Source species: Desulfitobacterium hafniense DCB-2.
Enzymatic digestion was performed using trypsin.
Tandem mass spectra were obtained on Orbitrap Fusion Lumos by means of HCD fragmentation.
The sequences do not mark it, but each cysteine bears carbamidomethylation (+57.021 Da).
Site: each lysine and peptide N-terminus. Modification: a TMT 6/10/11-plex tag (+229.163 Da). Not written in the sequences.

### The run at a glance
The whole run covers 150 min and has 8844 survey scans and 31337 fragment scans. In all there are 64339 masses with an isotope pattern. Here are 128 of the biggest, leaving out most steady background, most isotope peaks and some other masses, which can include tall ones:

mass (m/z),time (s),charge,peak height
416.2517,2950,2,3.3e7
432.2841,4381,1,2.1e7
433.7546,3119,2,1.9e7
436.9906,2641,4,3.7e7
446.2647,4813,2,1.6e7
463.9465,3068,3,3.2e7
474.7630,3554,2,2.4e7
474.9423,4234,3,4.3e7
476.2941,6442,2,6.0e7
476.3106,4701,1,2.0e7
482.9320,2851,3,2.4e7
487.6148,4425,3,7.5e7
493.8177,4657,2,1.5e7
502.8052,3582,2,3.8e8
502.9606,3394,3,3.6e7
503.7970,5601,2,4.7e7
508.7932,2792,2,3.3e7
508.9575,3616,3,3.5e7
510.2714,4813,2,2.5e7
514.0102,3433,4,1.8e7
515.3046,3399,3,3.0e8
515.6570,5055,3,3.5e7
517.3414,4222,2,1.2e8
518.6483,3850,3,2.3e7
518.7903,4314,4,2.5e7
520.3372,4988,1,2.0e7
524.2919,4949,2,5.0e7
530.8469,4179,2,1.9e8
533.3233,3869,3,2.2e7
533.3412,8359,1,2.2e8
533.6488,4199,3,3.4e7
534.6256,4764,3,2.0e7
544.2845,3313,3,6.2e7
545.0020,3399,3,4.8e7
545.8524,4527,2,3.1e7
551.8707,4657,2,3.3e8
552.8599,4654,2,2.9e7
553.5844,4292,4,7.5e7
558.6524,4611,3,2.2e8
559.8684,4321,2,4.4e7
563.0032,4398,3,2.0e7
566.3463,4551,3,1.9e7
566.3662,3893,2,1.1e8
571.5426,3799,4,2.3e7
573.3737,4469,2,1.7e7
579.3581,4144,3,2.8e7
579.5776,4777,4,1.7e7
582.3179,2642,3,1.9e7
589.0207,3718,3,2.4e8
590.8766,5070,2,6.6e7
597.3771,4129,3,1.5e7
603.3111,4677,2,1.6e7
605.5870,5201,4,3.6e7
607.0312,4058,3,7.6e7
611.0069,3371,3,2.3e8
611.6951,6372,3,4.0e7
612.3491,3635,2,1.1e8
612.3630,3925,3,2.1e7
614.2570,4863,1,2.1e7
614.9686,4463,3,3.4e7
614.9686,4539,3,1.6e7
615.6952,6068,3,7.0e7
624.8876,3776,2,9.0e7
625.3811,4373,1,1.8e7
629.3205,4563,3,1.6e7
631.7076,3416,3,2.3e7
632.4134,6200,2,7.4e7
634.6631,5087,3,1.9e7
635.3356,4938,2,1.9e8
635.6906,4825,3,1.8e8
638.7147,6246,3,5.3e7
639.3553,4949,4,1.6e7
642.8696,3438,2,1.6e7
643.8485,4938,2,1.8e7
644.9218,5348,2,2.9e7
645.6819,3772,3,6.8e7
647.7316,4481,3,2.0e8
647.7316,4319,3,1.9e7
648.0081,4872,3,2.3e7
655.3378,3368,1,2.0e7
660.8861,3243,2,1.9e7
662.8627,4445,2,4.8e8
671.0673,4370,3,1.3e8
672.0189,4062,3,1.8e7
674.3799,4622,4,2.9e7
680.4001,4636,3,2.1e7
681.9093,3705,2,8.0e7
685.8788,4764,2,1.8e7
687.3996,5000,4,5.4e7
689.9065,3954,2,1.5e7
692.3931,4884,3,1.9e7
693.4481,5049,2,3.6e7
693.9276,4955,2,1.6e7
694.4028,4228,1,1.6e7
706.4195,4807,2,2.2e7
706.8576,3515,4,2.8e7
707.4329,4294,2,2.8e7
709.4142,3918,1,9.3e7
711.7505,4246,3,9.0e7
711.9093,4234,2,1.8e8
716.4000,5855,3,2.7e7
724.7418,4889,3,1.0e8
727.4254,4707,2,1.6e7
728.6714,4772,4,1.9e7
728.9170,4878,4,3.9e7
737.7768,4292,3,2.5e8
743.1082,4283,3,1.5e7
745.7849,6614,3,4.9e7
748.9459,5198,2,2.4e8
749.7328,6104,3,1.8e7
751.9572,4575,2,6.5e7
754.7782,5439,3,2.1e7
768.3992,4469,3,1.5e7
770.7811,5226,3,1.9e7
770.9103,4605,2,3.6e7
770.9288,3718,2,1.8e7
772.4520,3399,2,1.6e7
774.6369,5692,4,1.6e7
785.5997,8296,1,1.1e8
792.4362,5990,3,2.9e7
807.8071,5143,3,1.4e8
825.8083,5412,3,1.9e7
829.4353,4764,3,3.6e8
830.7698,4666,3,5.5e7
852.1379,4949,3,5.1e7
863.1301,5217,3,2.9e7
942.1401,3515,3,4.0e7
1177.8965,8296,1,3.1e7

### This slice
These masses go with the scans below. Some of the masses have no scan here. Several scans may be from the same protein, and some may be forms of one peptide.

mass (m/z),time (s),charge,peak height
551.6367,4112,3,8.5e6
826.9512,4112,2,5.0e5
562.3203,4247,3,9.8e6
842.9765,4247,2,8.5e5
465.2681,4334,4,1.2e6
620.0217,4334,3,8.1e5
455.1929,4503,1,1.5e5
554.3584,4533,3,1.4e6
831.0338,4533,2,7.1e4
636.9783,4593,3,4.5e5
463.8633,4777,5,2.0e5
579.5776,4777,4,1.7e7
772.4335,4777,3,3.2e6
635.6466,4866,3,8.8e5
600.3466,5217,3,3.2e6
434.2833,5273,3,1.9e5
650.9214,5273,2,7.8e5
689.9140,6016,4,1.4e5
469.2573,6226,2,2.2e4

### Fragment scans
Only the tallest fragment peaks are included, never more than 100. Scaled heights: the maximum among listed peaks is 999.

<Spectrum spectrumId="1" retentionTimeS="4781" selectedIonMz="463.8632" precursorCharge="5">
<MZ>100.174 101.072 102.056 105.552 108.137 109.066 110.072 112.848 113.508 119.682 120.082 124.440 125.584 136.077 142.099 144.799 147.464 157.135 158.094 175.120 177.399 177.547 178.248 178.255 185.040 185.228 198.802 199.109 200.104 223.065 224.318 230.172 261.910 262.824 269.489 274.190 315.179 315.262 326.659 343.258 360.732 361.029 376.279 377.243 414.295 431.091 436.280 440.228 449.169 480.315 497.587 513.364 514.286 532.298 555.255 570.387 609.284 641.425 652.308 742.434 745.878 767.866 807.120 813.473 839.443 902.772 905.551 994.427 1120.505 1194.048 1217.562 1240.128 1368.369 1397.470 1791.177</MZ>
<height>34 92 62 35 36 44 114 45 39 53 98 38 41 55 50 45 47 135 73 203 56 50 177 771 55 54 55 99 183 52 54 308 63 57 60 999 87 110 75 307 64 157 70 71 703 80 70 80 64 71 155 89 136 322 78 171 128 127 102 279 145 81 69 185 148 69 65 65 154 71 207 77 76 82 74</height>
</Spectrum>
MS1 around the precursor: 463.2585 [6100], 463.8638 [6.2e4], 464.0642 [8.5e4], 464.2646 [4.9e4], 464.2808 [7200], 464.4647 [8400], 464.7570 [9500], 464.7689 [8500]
Marked peaks: y(1) +R = 175.120, y(2) +V = 274.190, y(7) = 839.443, y(13) 2+ = 745.878, y(13) 3+ = 497.587, b(1) +I = 343.258, b(2) +A = 414.295, b(3) +V = 513.364, b(4) +G = 570.387, b(5) +A = 641.425, y(1)-NH3 = 158.094, a(1) = 315.262, GAA internal = 200.104, PEGR internal = 440.228, PEGRPD internal = 652.308, imm. E = 102.056, imm. H = 110.072, tag ion = 230.172
Peptide: IAVGAAIPEGRPDHAEIDVR [90%]

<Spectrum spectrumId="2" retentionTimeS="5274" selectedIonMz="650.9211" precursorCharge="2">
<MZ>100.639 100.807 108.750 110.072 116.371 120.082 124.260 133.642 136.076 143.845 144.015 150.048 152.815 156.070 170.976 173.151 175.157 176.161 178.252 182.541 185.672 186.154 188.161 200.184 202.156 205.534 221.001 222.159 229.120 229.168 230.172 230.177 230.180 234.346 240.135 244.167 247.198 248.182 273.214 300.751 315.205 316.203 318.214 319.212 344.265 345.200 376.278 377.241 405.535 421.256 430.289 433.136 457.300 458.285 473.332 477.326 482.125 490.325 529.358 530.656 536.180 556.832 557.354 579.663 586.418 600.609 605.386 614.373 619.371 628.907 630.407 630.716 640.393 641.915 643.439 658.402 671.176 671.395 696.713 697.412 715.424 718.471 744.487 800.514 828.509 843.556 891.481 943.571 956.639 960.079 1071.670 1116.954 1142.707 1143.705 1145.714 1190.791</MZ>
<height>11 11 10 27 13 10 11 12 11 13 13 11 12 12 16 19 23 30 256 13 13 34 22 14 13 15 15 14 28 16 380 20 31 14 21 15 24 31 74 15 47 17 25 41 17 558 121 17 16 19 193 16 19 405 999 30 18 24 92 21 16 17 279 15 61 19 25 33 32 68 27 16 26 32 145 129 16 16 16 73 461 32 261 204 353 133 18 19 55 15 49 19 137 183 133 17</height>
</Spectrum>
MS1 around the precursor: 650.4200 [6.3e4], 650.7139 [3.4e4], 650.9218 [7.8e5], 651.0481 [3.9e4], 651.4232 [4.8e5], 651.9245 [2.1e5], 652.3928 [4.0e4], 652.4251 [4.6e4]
Marked peaks: y(1) +K = 376.278, y(2) +P = 473.332, y(3) +L = 586.418, y(4) +G = 643.439, y(5) +T = 744.487, y(6) +V = 843.556, y(7) +L = 956.639, b(1) +D = 345.200, b(2) +L = 458.285, b(3) +V = 557.354, b(4) +T = 658.402, b(5) +G = 715.424, b(6) +L = 828.509, b(4)-H2O = 640.393, b(5)-H2O = 697.412, a(2) = 430.289, a(3) = 529.358, a(4) = 630.407, a(6) = 800.514, precursor-H2O 2+ = 641.915, tag ion = 230.172
Peptide: DLVTGLPK [99%]

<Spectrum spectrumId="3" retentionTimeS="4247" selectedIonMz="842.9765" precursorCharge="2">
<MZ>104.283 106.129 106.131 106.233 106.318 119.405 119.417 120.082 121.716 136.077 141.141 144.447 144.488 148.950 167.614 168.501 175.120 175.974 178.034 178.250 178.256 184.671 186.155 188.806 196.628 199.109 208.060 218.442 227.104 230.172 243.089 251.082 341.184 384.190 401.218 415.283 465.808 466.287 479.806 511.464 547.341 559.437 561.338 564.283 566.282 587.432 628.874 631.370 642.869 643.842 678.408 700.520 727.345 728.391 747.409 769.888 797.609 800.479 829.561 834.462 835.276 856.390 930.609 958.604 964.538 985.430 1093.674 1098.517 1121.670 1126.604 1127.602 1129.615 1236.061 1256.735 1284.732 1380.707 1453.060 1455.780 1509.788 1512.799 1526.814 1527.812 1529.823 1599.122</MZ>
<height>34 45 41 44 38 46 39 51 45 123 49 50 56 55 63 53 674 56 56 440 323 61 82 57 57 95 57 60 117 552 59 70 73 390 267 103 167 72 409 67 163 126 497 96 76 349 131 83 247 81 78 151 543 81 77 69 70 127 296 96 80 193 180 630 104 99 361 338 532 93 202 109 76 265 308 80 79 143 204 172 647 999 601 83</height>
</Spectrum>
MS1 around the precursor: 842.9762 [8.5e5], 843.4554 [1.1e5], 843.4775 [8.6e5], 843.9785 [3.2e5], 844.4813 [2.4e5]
Marked peaks: y(1) +R = 175.120, y(3) +PE = 401.218, y(4) +Y = 564.283, y(5) +Y = 727.345, y(6) +E = 856.390, y(7) +E = 985.430, y(8) +L = 1098.517, b(1) +K = 587.432, b(2) +L = 700.520, b(3) +E = 829.561, b(4) +E = 958.604, b(4) 2+ = 479.806, b(5) +Y = 1121.670, b(5) 2+ = 561.338, b(6) +Y = 1284.732, b(6) 2+ = 642.869, y(3)-NH3 = 384.190, b(8)-NH3 2+ = 747.409, a(1) = 559.437, a(4) = 930.609, a(5) = 1093.674, a(6) = 1256.735, precursor-NH3 2+ = 834.462, PE-CO internal = 199.109, PE internal = 227.104, imm. Y = 136.077, tag ion = 230.172
Peptide: KLEEYYPER [99%]

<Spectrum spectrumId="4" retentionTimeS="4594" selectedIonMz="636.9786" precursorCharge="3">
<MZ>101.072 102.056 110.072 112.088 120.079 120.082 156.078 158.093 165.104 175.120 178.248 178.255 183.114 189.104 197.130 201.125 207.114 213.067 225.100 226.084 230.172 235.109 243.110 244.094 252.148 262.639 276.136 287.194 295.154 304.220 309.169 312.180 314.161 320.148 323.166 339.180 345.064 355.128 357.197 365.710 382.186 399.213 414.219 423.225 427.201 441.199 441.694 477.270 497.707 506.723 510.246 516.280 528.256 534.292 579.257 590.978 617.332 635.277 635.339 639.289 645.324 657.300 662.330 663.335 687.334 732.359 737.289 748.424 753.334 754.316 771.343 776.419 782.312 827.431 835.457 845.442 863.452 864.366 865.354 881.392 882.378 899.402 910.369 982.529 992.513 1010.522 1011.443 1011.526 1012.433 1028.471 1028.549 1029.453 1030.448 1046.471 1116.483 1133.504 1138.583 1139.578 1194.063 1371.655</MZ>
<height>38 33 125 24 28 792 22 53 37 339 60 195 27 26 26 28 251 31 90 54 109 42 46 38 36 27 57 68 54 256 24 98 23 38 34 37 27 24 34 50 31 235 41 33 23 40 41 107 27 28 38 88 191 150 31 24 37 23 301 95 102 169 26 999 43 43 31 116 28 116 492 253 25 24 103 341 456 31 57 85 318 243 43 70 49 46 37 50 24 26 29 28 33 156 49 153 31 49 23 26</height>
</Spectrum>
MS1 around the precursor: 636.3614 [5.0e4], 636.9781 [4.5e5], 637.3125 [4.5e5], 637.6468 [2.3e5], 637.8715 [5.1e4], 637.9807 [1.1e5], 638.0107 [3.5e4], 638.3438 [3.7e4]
Marked peaks: y(1) +R = 175.120, y(2) +H = 312.180, y(3) +S = 399.213, y(4) +E = 528.256, y(5) +E = 657.300, y(6) +N = 771.343, y(7) +Q = 899.402, y(8) +F = 1046.471, y(9) +S = 1133.504, b(1) +G = 287.194, b(2) +W(+3.99) = 477.270, b(3) +G = 534.292, b(4) +E = 663.335, b(5) +L = 776.419, b(6) +S = 863.452, b(7) +F = 1010.522, b(8) +Q = 1138.583, y(1)-NH3 = 158.093, y(2)-NH3 = 295.154, y(3)-NH3 = 382.186, y(4)-H2O = 510.246, y(5)-H2O = 639.289, y(5)-H2O 2+ = 320.148, y(6)-H2O = 753.334, y(6)-NH3 = 754.316, y(7)-H2O = 881.392, y(7)-NH3 = 882.378, y(7)-H2O 2+ = 441.199, y(7)-NH3 2+ = 441.694, y(8)-H2O = 1028.471, y(8)-NH3 = 1029.453, y(9)-NH3 = 1116.483, b(3)-H2O = 516.280, b(4)-H2O = 645.324, b(6)-H2O = 845.442, b(7)-H2O = 992.513, a(4) = 635.339, a(5) = 748.424, a(6) = 835.457, a(7) = 982.529, LS-H2O internal = 183.114, LS internal = 201.125, SF-CO internal = 207.114, SH internal = 225.100, NE-H2O internal = 226.084, SF internal = 235.109, QN internal = 243.110, NE internal = 244.094, FQ internal = 276.136, imm. Q = 101.072, imm. E = 102.056, imm. H = 110.072, imm. R-NH3 = 112.088, imm. F = 120.082, tag ion = 230.172, b(7) 13C = 1011.526, y(8)-NH3 13C = 1030.448
Peptide: GW(+3.99)GELSFQNEESHR [90%]

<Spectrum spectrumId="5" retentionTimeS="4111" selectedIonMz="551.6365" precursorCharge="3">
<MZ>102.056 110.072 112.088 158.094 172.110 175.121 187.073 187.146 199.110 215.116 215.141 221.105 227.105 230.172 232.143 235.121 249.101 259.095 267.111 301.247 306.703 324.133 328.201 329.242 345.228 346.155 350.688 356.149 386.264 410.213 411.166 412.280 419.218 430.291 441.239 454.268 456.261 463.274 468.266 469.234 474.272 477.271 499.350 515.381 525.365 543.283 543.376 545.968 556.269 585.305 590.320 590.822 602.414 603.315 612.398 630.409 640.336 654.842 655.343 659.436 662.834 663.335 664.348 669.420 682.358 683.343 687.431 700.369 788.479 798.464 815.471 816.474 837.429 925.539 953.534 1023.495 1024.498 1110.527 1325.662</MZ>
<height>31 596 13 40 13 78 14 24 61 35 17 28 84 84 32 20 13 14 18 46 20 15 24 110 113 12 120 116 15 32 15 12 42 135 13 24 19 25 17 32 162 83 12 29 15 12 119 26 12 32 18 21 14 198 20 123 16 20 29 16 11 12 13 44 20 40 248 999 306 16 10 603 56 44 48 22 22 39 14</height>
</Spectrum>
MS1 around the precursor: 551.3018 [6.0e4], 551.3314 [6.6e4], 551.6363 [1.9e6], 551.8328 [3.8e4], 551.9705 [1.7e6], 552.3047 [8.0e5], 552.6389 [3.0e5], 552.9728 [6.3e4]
Marked peaks: y(1) +R = 175.121, y(2) +G = 232.143, y(3) +L = 345.228, y(4) +E = 474.272, y(5) +E = 603.315, y(6) +P = 700.369, y(6) 2+ = 350.688, y(7) +H = 837.429, y(7) 2+ = 419.218, y(9) +GE = 1023.495, y(10) +S = 1110.527, y(12) 2+ +TL = 662.834, b(1) +V = 329.242, b(2) +T = 430.291, b(3) +L = 543.376, b(4) +S = 630.409, b(5) +G = 687.431, b(6) +E = 816.474, b(7) +H = 953.534, b(7) 2+ = 477.271, b(9) 2+ +PE = 590.320, b(10) 2+ +E = 654.842, y(1)-NH3 = 158.094, y(2)-NH3 = 215.116, y(3)-NH3 = 328.201, y(4)-H2O = 456.261, y(5)-H2O = 585.305, y(6)-H2O = 682.358, y(6)-NH3 = 683.343, y(7)-H2O 2+ = 410.213, b(2)-H2O = 412.280, b(3)-H2O = 525.365, b(4)-H2O = 612.398, b(5)-H2O = 669.420, b(6)-H2O = 798.464, b(7)-H2O 2+ = 468.266, a(1) = 301.247, a(3) = 515.381, a(4) = 602.414, a(5) = 659.436, a(6) = 788.479, a(7) = 925.539, GE internal = 187.073, TL-CO internal = 187.146, PE-CO internal = 199.110, TL internal = 215.141, PE internal = 227.105, HP internal = 235.121, EH-H2O internal = 249.101, EE internal = 259.095, EH internal = 267.111, GEH internal = 324.133, PEE internal = 356.149, SGEH internal = 411.166, PEEL internal = 469.234, imm. E = 102.056, imm. H = 110.072, imm. R-NH3 = 112.088, tag ion = 230.172, b(9) 2+ 13C = 590.822, b(10) 2+ 13C = 655.343, y(12) 2+ 13C = 663.335, y(9) 13C = 1024.498
Peptide: VTLSGEHPEELGR [99%]

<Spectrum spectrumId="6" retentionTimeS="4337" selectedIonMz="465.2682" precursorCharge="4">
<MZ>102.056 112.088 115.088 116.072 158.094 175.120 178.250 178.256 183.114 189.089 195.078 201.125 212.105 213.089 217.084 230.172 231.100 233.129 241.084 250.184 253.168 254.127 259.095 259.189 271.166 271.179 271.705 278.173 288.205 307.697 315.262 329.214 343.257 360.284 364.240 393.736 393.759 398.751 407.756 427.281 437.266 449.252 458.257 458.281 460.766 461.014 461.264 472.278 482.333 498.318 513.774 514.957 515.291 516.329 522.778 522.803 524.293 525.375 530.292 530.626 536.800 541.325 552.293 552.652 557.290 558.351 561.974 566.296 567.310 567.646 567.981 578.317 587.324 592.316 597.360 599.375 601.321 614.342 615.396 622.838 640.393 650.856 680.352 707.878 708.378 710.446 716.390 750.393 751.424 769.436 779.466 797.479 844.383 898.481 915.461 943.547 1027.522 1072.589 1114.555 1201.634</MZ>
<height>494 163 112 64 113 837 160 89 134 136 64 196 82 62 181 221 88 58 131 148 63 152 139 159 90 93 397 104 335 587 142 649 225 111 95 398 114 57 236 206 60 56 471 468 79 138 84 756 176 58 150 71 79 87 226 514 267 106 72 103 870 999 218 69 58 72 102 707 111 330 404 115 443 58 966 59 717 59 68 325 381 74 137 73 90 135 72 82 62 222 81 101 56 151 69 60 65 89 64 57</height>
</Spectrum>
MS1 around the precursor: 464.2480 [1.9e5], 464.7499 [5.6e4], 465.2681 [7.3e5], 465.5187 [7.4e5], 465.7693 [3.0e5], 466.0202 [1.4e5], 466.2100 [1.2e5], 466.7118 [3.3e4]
Marked peaks: y(1) +R = 175.120, y(2) +L = 288.205, y(4) +NR = 558.351, y(5) 2+ +V = 329.214, y(6) 2+ +E = 393.736, y(7) 2+ +E = 458.257, y(8) 2+ +E = 522.778, y(9) 2+ +S = 566.296, y(10) 2+ +L = 622.838, y(11) 2+ +D = 680.352, b(1) +I = 343.257, b(2) 2+ +R = 250.184, b(3) 2+ +D = 307.697, b(4) 2+ +L = 364.240, b(5) 2+ +S = 407.756, b(6) +E = 943.547, b(6) 2+ = 472.278, b(7) +E = 1072.589, b(7) 2+ = 536.800, b(8) +E = 1201.634, b(8) 2+ = 601.321, b(9) 2+ +V = 650.856, b(10) 2+ +N = 707.878, b(11) 3+ +R = 524.293, y(1)-NH3 = 158.094, y(2)-NH3 = 271.179, y(3)-NH3 = 427.281, y(4)-NH3 = 541.325, y(4)-NH3 2+ = 271.166, y(5)-NH3 = 640.393, y(6)-NH3 = 769.436, y(7)-NH3 = 898.481, y(7)-H2O 2+ = 449.252, y(8)-NH3 = 1027.522, y(8)-H2O 2+ = 513.774, y(9)-NH3 = 1114.555, y(9)-H2O 2+ = 557.290, b(2)-NH3 = 482.333, b(3)-NH3 = 597.360, b(4)-NH3 = 710.446, b(5)-NH3 = 797.479, b(5)-H2O 2+ = 398.751, b(8)-H2O 2+ = 592.316, a(1) = 315.262, precursor-H2O 4+ = 460.766, precursor-NH3 4+ = 461.014, LS-H2O internal = 183.114, SE-CO internal = 189.089, LS internal = 201.125, SE internal = 217.084, EE-CO internal = 231.100, EE-H2O internal = 241.084, EE internal = 259.095, imm. E = 102.056, imm. R-NH3 = 112.088, tag ion = 230.172, precursor-NH3 4+ 13C = 461.264, b(10) 2+ 13C = 708.378
Peptide: IRDLSEEEVNRLR [99%]

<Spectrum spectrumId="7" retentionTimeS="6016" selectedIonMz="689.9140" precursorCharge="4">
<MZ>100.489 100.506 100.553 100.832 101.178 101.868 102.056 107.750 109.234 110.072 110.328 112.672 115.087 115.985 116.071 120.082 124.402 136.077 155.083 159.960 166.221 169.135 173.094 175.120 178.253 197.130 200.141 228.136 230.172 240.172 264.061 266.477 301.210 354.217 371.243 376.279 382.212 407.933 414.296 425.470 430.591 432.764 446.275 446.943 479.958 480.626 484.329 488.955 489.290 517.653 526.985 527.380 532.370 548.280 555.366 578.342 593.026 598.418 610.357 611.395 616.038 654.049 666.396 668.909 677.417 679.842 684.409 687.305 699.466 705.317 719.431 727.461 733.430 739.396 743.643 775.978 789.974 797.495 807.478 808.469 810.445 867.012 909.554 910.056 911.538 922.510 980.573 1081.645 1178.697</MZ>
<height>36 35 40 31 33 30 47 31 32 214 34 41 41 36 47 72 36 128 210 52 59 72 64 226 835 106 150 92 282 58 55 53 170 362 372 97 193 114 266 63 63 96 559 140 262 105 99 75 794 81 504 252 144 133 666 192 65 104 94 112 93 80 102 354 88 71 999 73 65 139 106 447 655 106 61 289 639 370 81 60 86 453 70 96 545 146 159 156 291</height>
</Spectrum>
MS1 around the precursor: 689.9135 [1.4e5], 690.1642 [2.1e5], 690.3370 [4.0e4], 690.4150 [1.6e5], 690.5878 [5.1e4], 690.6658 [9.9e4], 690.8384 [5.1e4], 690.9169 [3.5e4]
Marked peaks: y(1) +R = 175.120, y(3) +PV = 371.243, y(4) +L = 484.329, y(5) +A = 555.366, y(6) +E = 684.409, y(7) +I = 797.495, y(8) +N = 911.538, y(10) +GI = 1081.645, y(11) +P = 1178.697, b(1) +A = 301.210, b(2) +I = 414.296, b(3) +I = 527.380, b(4) +A = 598.418, b(5) +E = 727.461, b(6) 2+ +H = 432.764, b(7) 2+ +K = 611.395, b(7) 3+ = 407.933, b(8) 2+ +D = 668.909, b(8) 3+ = 446.275, b(9) 2+ +E = 733.430, b(9) 3+ = 489.290, b(10) 2+ +L = 789.974, b(10) 3+ = 526.985, b(12) 2+ +PG = 867.012, b(12) 3+ = 578.342, b(13) 3+ +I = 616.038, b(14) 2+ +N = 980.573, b(14) 3+ = 654.049, y(3)-NH3 = 354.217, y(6)-H2O = 666.396, a(5) = 699.466, PG internal = 155.083, PV-CO internal = 169.135, PV internal = 197.130, IN-CO internal = 200.141, IN internal = 228.136, PGIN internal = 382.212, HKD internal = 610.357, EHKD internal = 739.396, imm. E = 102.056, imm. H = 110.072, tag ion = 230.172
Peptide: AIIAEHKDELPGINIEALPVR [99%]

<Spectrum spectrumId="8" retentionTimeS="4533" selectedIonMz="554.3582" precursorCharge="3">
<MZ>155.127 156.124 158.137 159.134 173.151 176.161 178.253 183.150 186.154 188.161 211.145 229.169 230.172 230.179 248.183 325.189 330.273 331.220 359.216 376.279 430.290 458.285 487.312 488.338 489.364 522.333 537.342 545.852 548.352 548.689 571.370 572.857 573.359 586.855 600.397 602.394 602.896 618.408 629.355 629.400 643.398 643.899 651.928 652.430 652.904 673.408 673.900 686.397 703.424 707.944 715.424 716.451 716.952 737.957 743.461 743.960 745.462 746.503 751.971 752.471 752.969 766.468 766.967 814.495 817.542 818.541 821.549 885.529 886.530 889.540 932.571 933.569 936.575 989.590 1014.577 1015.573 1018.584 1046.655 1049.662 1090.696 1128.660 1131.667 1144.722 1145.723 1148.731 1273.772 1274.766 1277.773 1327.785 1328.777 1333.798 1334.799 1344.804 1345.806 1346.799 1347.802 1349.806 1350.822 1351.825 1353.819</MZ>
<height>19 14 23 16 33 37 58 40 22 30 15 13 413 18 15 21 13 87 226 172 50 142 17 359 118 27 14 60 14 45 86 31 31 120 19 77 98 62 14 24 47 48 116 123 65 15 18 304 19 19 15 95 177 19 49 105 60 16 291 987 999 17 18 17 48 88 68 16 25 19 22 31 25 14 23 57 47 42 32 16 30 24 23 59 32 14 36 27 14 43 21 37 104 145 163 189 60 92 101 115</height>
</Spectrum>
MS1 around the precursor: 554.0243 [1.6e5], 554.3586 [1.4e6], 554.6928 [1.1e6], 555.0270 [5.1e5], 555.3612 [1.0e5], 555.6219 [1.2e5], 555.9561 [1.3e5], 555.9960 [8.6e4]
Marked peaks: y(1) +K = 376.279, y(2) +I = 489.364, y(3) +E = 618.408, y(4) 2+ +K = 488.338, y(5) +D = 1090.696, y(5) 2+ = 545.852, y(6) 2+ +I = 602.394, y(7) 2+ +V = 651.928, b(1) +E = 359.216, b(2) +V = 458.285, b(3) +I = 571.370, b(4) +D = 686.397, b(5) 2+ +K = 522.333, b(6) 2+ +E = 586.855, b(7) 2+ +I = 643.398, y(3)-H2O = 600.397, y(5)-NH3 2+ = 537.342, a(1) = 331.220, a(2) = 430.290, precursor-H2O 3+ = 548.352, IDKE internal = 715.424, tag ion = 230.172, y(6) 2+ 13C = 602.896, b(7) 2+ 13C = 643.899, y(7) 2+ 13C = 652.430
Peptide: EVIDKEIK [99%]

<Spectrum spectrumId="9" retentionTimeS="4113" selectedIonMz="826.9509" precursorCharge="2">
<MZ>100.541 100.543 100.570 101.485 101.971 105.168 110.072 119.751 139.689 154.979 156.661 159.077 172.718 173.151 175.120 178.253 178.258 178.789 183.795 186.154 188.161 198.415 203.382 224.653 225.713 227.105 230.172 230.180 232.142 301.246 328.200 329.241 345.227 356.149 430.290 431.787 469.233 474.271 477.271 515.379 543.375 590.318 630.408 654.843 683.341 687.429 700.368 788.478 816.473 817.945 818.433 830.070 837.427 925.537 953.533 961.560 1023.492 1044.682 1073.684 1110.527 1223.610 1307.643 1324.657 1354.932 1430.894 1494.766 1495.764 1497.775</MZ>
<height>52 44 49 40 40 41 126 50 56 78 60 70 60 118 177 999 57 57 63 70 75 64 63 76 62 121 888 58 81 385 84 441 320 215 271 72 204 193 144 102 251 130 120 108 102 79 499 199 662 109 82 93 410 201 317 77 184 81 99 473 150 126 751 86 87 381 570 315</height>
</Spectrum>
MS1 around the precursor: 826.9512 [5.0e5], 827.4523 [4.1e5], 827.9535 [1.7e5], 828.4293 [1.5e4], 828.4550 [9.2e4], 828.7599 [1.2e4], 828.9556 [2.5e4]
Same neutral mass as scan 5, at another charge and at about the same time. Recurring here: that scan's y(1), y(2), y(3), y(4), y(6), y(7), y(9) and y(10).
Marked peaks: y(1) +R = 175.120, y(2) +G = 232.142, y(3) +L = 345.227, y(4) +E = 474.271, y(6) +PE = 700.368, y(7) +H = 837.427, y(9) +GE = 1023.492, y(10) +S = 1110.527, y(11) +L = 1223.610, y(12) +T = 1324.657, b(1) +V = 329.241, b(2) +T = 430.290, b(3) +L = 543.375, b(4) +S = 630.408, b(5) +G = 687.429, b(6) +E = 816.473, b(7) +H = 953.533, b(7) 2+ = 477.271, b(9) 2+ +PE = 590.318, b(10) 2+ +E = 654.843, y(3)-NH3 = 328.200, y(6)-NH3 = 683.341, y(12)-NH3 = 1307.643, a(1) = 301.246, a(3) = 515.379, a(6) = 788.478, a(7) = 925.537, precursor-H2O 2+ = 817.945, precursor-NH3 2+ = 818.433, PE internal = 227.105, PEE internal = 356.149, PEEL internal = 469.233, imm. H = 110.072, tag ion = 230.172
Peptide: VTLSGEHPEELGR [99%]

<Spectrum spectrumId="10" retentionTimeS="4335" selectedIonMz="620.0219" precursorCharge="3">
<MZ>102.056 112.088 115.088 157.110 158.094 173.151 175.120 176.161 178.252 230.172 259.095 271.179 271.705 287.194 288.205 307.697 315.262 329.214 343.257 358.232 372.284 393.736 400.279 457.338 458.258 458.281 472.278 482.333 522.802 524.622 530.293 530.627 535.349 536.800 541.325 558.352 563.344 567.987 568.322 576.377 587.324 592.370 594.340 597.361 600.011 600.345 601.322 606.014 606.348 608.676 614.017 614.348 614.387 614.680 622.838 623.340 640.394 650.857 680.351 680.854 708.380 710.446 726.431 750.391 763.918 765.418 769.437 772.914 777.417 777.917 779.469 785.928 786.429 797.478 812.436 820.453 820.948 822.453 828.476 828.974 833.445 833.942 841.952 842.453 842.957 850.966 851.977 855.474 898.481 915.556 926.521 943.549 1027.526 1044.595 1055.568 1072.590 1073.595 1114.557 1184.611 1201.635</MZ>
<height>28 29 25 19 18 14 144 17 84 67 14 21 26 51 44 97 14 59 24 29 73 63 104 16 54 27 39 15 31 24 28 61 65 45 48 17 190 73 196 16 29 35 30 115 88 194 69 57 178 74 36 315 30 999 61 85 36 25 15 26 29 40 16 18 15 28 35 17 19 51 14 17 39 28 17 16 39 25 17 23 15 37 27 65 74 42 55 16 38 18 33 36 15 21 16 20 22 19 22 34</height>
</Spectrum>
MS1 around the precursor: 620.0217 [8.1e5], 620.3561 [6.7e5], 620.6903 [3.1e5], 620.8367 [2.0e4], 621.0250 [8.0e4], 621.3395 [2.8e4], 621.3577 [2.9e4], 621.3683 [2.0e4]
Same neutral mass as scan 6, in a different charge state and at about the same time. Shared peaks include that scan's y(1), y(2), y(4), y(5) 2+, y(6) 2+, y(7) 2+, y(10) 2+ and y(11) 2+.
Marked peaks: y(1) +R = 175.120, y(2) +L = 288.205, y(4) +NR = 558.352, y(5) 2+ +V = 329.214, y(6) 2+ +E = 393.736, y(7) 2+ +E = 458.258, y(10) 2+ +LSE = 622.838, y(11) 2+ +D = 680.351, b(1) +I = 343.257, b(3) +RD = 614.387, b(3) 2+ = 307.697, b(6) +LSE = 943.549, b(6) 2+ = 472.278, b(7) +E = 1072.590, b(7) 2+ = 536.800, b(8) +E = 1201.635, b(8) 2+ = 601.322, b(9) 2+ +V = 650.857, b(11) 2+ +NR = 785.928, y(1)-H2O = 157.110, y(1)-NH3 = 158.094, y(2)-NH3 = 271.179, y(4)-NH3 = 541.325, y(5)-NH3 = 640.394, y(6)-NH3 = 769.437, y(7)-NH3 = 898.481, y(8)-NH3 = 1027.526, y(9)-NH3 = 1114.557, b(2)-NH3 = 482.333, b(3)-NH3 = 597.361, b(4)-NH3 = 710.446, b(5)-NH3 = 797.478, b(6)-NH3 = 926.521, b(7)-NH3 = 1055.568, b(8)-NH3 = 1184.611, b(11)-NH3 2+ = 777.417, a(1) = 315.262, a(6) = 915.556, a(7) = 1044.595, precursor-H2O 3+ = 614.017, precursor-NH3 3+ = 614.348, imm. E = 102.056, imm. R-NH3 = 112.088, tag ion = 230.172, y(10) 2+ 13C = 623.340, b(7) 13C = 1073.595
Peptide: IRDLSEEEVNRLR [99%]

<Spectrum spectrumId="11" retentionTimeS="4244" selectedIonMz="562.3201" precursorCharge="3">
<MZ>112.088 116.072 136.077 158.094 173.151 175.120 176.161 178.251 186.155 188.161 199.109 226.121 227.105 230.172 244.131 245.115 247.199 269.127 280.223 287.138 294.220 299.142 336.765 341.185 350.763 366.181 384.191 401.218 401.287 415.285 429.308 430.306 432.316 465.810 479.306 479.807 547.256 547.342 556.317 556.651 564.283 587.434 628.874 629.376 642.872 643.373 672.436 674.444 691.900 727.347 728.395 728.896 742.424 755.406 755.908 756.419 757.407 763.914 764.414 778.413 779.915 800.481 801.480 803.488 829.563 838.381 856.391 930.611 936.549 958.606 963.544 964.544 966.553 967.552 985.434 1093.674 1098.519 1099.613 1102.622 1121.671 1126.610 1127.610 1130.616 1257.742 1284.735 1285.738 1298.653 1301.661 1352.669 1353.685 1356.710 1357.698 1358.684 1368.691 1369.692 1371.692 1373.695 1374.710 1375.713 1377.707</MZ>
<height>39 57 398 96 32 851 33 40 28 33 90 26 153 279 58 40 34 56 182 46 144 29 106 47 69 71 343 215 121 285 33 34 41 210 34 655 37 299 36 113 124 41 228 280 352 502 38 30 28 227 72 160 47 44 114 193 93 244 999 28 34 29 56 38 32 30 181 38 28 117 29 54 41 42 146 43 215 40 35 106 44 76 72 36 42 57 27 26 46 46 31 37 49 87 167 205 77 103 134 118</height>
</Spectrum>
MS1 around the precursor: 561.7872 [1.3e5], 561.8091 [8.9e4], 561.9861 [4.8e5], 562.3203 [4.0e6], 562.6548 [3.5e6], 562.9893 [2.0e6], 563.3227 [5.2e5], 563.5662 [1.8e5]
Same neutral mass as scan 3, in a different charge state and at about the same time. Shared peaks include scan 3's b(6) 2+, y(1), y(3), y(4), y(5), y(6), y(7) and y(8).
Marked peaks: y(1) +R = 175.120, y(3) +PE = 401.218, y(4) +Y = 564.283, y(5) +Y = 727.347, y(6) +E = 856.391, y(7) +E = 985.434, y(8) +L = 1098.519, b(1) +K = 587.434, b(1) 2+ = 294.220, b(2) 2+ +L = 350.763, b(3) +E = 829.563, b(3) 2+ = 415.285, b(4) +E = 958.606, b(4) 2+ = 479.807, b(5) +Y = 1121.671, b(6) +Y = 1284.735, b(6) 2+ = 642.872, y(1)-NH3 = 158.094, y(2)-NH3 = 287.138, y(3)-NH3 = 384.191, y(4)-NH3 = 547.256, y(6)-H2O = 838.381, a(4) = 930.611, a(5) = 1093.674, precursor-H2O 3+ = 556.317, PE-CO internal = 199.109, PE internal = 227.105, imm. R-NH3 = 112.088, imm. Y = 136.077, tag ion = 230.172, b(6) 2+ 13C = 643.373, b(6) 13C = 1285.738
Peptide: KLEEYYPER [99%]

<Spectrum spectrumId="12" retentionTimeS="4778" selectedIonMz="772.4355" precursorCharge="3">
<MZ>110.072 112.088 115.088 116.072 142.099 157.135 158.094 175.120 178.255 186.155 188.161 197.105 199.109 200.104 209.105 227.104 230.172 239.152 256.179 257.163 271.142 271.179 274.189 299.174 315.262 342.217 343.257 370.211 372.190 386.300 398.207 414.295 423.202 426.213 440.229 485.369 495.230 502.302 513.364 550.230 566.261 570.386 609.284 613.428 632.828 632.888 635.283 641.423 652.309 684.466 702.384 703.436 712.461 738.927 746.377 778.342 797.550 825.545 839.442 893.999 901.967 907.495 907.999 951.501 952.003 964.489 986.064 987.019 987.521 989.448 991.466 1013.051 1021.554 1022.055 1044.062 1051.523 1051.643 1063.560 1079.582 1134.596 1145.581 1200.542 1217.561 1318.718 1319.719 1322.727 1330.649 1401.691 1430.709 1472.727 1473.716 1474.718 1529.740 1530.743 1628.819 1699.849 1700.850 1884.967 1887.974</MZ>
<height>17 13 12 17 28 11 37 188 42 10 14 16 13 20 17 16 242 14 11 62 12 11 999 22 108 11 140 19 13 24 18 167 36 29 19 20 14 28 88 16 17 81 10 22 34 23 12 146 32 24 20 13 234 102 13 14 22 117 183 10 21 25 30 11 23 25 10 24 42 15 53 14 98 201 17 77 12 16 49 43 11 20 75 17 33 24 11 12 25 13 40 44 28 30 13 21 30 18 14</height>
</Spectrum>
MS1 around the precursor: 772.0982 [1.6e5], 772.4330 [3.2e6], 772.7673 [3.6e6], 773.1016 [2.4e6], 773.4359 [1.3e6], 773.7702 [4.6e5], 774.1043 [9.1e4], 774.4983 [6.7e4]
Same neutral mass as scan 1, at another charge and at about the same time. The peaks in common include that scan's b(1), b(2), b(3), b(4), b(5), y(1), y(2) and y(7).
Marked peaks: y(1) +R = 175.120, y(2) +V = 274.189, y(4) +ID = 502.302, y(6) +AE = 702.384, y(7) +H = 839.442, y(9) +PD = 1051.523, y(11) 2+ +GR = 632.828, y(17) 2+ = 901.967, y(18) 2+ +V = 951.501, y(19) 2+ +A = 987.019, b(1) +I = 343.257, b(2) +A = 414.295, b(3) +V = 513.364, b(4) +G = 570.386, b(5) +A = 641.423, b(6) +A = 712.461, b(7) +I = 825.545, b(9) +PE = 1051.643, b(11) 2+ +GR = 632.888, b(13) 2+ +PD = 738.927, b(16) 2+ +HAE = 907.495, b(18) 2+ +ID = 1021.554, y(1)-NH3 = 158.094, y(2)-H2O = 256.179, y(2)-NH3 = 257.163, y(3)-NH3 = 372.190, y(13)-H2O = 1472.727, y(13)-NH3 = 1473.716, y(18)-NH3 = 1884.967, b(18)-NH3 2+ = 1013.051, a(1) = 315.262, a(2) = 386.300, a(3) = 485.369, a(5) = 613.428, a(6) = 684.466, a(7) = 797.550, PE-CO internal = 199.109, GAA internal = 200.104, HA internal = 209.105, PE internal = 227.104, AVGA internal = 299.174, GRPD internal = 426.213, PEGR internal = 440.229, PDHAE internal = 550.230, PEGRPD internal = 652.309, imm. H = 110.072, imm. R-NH3 = 112.088, tag ion = 230.172, b(16) 2+ 13C = 907.999, y(18) 2+ 13C = 952.003, y(19) 2+ 13C = 987.521, b(18) 2+ 13C = 1022.055, y(13)-NH3 13C = 1474.718
Peptide: IAVGAAIPEGRPDHAEIDVR [99%]

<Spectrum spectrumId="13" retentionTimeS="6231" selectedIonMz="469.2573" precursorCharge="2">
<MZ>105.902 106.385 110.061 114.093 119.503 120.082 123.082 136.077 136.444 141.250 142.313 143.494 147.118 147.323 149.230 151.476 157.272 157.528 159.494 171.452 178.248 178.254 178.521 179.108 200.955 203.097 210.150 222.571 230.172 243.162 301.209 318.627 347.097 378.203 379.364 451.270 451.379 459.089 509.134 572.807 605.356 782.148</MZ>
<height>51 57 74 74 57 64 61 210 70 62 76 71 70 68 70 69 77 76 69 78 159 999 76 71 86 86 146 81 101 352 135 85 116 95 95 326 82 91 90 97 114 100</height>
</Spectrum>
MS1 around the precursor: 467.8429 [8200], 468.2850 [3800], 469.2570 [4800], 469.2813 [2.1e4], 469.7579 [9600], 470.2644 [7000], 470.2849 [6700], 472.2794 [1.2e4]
Marked peaks: nothing assigned
Peptide: no peptide assigned

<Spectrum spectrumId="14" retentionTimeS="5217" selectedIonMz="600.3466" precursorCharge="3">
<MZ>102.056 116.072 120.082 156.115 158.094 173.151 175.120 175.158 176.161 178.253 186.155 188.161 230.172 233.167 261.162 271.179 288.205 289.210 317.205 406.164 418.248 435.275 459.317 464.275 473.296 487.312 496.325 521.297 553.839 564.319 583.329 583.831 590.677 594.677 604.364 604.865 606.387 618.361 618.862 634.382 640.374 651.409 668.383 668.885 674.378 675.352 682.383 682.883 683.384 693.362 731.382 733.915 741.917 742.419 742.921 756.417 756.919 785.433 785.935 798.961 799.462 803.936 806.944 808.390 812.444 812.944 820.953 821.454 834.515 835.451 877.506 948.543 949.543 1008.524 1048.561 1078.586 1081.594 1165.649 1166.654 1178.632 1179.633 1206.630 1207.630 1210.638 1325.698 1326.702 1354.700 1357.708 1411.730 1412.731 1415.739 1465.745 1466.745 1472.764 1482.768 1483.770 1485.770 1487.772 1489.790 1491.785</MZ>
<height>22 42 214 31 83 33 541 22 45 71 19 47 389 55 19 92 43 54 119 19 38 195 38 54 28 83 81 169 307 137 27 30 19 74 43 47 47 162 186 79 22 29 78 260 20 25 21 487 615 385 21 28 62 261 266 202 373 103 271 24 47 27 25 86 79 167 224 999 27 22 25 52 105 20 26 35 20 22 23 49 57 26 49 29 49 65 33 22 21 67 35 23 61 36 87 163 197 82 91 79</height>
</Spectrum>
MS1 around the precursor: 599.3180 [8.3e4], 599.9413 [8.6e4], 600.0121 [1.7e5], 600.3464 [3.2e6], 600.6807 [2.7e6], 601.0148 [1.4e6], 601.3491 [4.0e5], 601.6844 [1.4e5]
Marked peaks: y(1) +R = 175.120, y(2) +I = 288.205, y(3) +F = 435.275, y(4) +E = 564.319, y(5) +E = 693.362, y(6) +D = 808.390, y(7) +K = 1165.649, y(7) 2+ = 583.329, y(9) 2+ +GI = 668.383, y(10) 2+ +F = 741.917, b(1) +S = 317.205, b(2) +F = 464.275, b(3) +G = 521.297, b(4) +I = 634.382, b(5) 2+ +K = 496.325, b(6) 2+ +D = 553.839, b(7) 2+ +E = 618.361, b(8) 2+ +E = 682.883, b(9) 2+ +F = 756.417, y(1)-NH3 = 158.094, y(2)-NH3 = 271.179, y(3)-NH3 = 418.248, y(5)-H2O = 675.352, a(1) = 289.210, a(4) = 606.387, precursor-NH3 3+ = 594.677, EEF internal = 406.164, KDEE internal = 731.382, imm. E = 102.056, imm. F = 120.082, tag ion = 230.172, y(7) 2+ 13C = 583.831, b(7) 2+ 13C = 618.862, b(8) 2+ 13C = 683.384, y(7) 13C = 1166.654
Peptide: SFGIKDEEFIR [99%]

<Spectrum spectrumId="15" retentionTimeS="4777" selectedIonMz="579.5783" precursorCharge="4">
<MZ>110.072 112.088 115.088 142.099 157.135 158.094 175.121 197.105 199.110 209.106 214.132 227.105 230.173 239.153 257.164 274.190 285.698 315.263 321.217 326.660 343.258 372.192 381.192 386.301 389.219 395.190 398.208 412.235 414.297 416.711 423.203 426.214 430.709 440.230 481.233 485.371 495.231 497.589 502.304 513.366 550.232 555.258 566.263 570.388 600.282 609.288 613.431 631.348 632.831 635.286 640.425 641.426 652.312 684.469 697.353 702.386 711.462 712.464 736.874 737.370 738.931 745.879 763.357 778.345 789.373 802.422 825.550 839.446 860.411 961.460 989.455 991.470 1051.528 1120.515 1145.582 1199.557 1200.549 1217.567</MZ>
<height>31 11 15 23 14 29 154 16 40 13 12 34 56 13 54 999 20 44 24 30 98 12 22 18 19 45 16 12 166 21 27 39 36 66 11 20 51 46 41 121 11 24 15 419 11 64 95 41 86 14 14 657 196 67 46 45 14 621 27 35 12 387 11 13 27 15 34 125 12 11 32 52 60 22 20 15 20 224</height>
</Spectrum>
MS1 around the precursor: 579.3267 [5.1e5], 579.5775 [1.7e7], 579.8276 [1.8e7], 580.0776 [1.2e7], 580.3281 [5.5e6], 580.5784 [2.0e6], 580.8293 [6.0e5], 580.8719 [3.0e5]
Same neutral mass as scan 12, in a different charge state and at about the same time. Shared peaks include scan 12's b(13) 2+, y(1), y(2), y(4), y(6), y(7), y(9) and y(11) 2+.
Marked peaks: y(1) +R = 175.121, y(2) +V = 274.190, y(3) +D = 389.219, y(4) +I = 502.304, y(5) +E = 631.348, y(6) +A = 702.386, y(7) +H = 839.446, y(9) +PD = 1051.528, y(11) 2+ +GR = 632.831, y(12) 2+ +E = 697.353, y(13) 2+ +P = 745.879, y(13) 3+ = 497.589, y(14) 2+ +I = 802.422, b(1) +I = 343.258, b(2) +A = 414.297, b(3) +V = 513.366, b(4) +G = 570.388, b(5) +A = 641.426, b(6) +A = 712.464, b(7) +I = 825.550, b(13) 2+ = 738.931, y(1)-NH3 = 158.094, y(2)-NH3 = 257.164, y(3)-NH3 = 372.192, y(13)-H2O 2+ = 736.874, y(13)-NH3 2+ = 737.370, a(1) = 315.263, a(2) = 386.301, a(3) = 485.371, a(5) = 613.431, a(6) = 684.469, PE-CO internal = 199.110, HA internal = 209.106, GR internal = 214.132, PE internal = 227.105, GRPD internal = 426.214, PEGR internal = 440.230, PDHAE internal = 550.232, PEGRPD internal = 652.312, imm. H = 110.072, imm. R-NH3 = 112.088, tag ion = 230.173
Peptide: IAVGAAIPEGRPDHAEIDVR [99%]

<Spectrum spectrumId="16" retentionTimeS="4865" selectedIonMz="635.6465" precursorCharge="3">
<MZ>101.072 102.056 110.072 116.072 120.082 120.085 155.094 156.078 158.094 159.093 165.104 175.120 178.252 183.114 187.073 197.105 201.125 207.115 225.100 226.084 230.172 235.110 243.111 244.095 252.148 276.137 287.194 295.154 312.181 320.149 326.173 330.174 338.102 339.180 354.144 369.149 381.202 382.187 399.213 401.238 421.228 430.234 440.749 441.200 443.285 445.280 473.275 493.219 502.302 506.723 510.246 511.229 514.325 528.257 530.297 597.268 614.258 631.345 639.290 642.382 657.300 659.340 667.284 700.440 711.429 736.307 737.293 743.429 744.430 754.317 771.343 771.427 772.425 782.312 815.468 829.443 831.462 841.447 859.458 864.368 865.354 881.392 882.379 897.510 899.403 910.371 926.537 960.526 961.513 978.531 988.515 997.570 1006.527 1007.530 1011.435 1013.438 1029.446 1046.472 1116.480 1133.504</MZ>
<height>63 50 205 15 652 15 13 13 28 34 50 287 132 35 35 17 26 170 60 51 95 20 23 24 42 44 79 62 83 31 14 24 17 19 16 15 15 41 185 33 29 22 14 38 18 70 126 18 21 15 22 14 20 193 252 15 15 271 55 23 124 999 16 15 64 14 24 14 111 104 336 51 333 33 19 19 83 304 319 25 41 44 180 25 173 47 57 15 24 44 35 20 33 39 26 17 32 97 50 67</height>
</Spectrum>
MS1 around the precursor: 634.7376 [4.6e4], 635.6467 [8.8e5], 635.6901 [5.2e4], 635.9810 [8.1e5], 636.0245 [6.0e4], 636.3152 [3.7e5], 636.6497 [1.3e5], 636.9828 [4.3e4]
Relative to scan 4, this peptide measures about 4.00 Da lighter. Recurring here: scan 4's y(2), y(3), y(4), y(5), y(6), y(7), y(8) and y(9). Shifted by that mass: scan 4's b(2) to 473.275, b(3) to 530.297, b(4) to 659.340, b(5) to 772.425, b(6) to 859.458.
Marked peaks: y(1) +R = 175.120, y(2) +H = 312.181, y(3) +S = 399.213, y(4) +E = 528.257, y(5) +E = 657.300, y(6) +N = 771.343, y(7) +Q = 899.403, y(8) +F = 1046.472, y(9) +S = 1133.504, b(1) +G = 287.194, b(2) +W = 473.275, b(3) +G = 530.297, b(4) +E = 659.340, b(5) +L = 772.425, b(6) +S = 859.458, b(7) +F = 1006.527, y(1)-NH3 = 158.094, y(2)-NH3 = 295.154, y(3)-H2O = 381.202, y(3)-NH3 = 382.187, y(4)-H2O = 510.246, y(4)-NH3 = 511.229, y(5)-H2O = 639.290, y(5)-H2O 2+ = 320.149, y(6)-NH3 = 754.317, y(7)-H2O = 881.392, y(7)-NH3 = 882.379, y(7)-H2O 2+ = 441.200, y(8)-NH3 = 1029.446, y(9)-NH3 = 1116.480, b(6)-H2O = 841.447, b(7)-H2O = 988.515, a(2) = 445.280, a(3) = 502.302, a(4) = 631.345, a(5) = 744.430, a(6) = 831.462, a(7) = 978.531, LS-H2O internal = 183.114, GE internal = 187.073, SH-CO internal = 197.105, LS internal = 201.125, SF-CO internal = 207.115, SH internal = 225.100, NE-H2O internal = 226.084, SF internal = 235.110, QN internal = 243.111, NE internal = 244.095, FQ internal = 276.137, ESH internal = 354.144, imm. Q = 101.072, imm. E = 102.056, imm. H = 110.072, imm. F = 120.082, imm. W = 159.093, tag ion = 230.172, b(7) 13C = 1007.530
Peptide: GWGELSFQNEESHR [99%]

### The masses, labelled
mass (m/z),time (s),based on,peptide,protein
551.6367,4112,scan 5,VTLSGEHPEELGR,hemC
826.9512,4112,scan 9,VTLSGEHPEELGR,hemC
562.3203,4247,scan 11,KLEEYYPER,hemC
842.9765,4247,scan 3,KLEEYYPER,hemC
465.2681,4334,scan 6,IRDLSEEEVNRLR,rpsM
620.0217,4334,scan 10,IRDLSEEEVNRLR,rpsM
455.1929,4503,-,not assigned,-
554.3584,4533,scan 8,EVIDKEIK,rpsM
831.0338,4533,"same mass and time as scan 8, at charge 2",EVIDKEIK,rpsM
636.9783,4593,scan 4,GW(+3.99)GELSFQNEESHR,Aminotransferase (B8G247)
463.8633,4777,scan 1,IAVGAAIPEGRPDHAEIDVR,mreB
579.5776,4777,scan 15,IAVGAAIPEGRPDHAEIDVR,mreB
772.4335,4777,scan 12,IAVGAAIPEGRPDHAEIDVR,mreB
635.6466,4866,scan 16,GWGELSFQNEESHR,Aminotransferase (B8G247)
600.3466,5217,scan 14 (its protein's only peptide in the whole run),SFGIKDEEFIR,"Precorrin-6y C5,15-methyltransferase (Decarboxylating), CbiE subunit (B8G234) (rests on one peptide)"
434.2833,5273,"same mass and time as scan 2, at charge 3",DLVTGLPK,mreB
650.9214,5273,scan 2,DLVTGLPK,mreB
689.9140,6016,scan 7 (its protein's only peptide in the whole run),AIIAEHKDELPGINIEALPVR,Penicillin-binding protein 2 (B8FVF1) (rests on one peptide)
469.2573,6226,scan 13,not assigned,-

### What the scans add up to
- Scans 1, 2, 12 and 15: 2 peptides of Cell shape-determining protein MreB (mreB, B8FZ06). These scans cover residues 209-228 and 231-238 of its 328 residues.
- Scans 3, 5, 9 and 11: 2 peptides of Porphobilinogen deaminase (hemC, B8G2M2). These scans cover residues 24-32 and 272-284 of its 308 residues.
- Scans 6, 8 and 10: 2 peptides of Small ribosomal subunit protein uS13 (rpsM, B8G1Z1). These scans cover residues 45-65 of its 123 residues.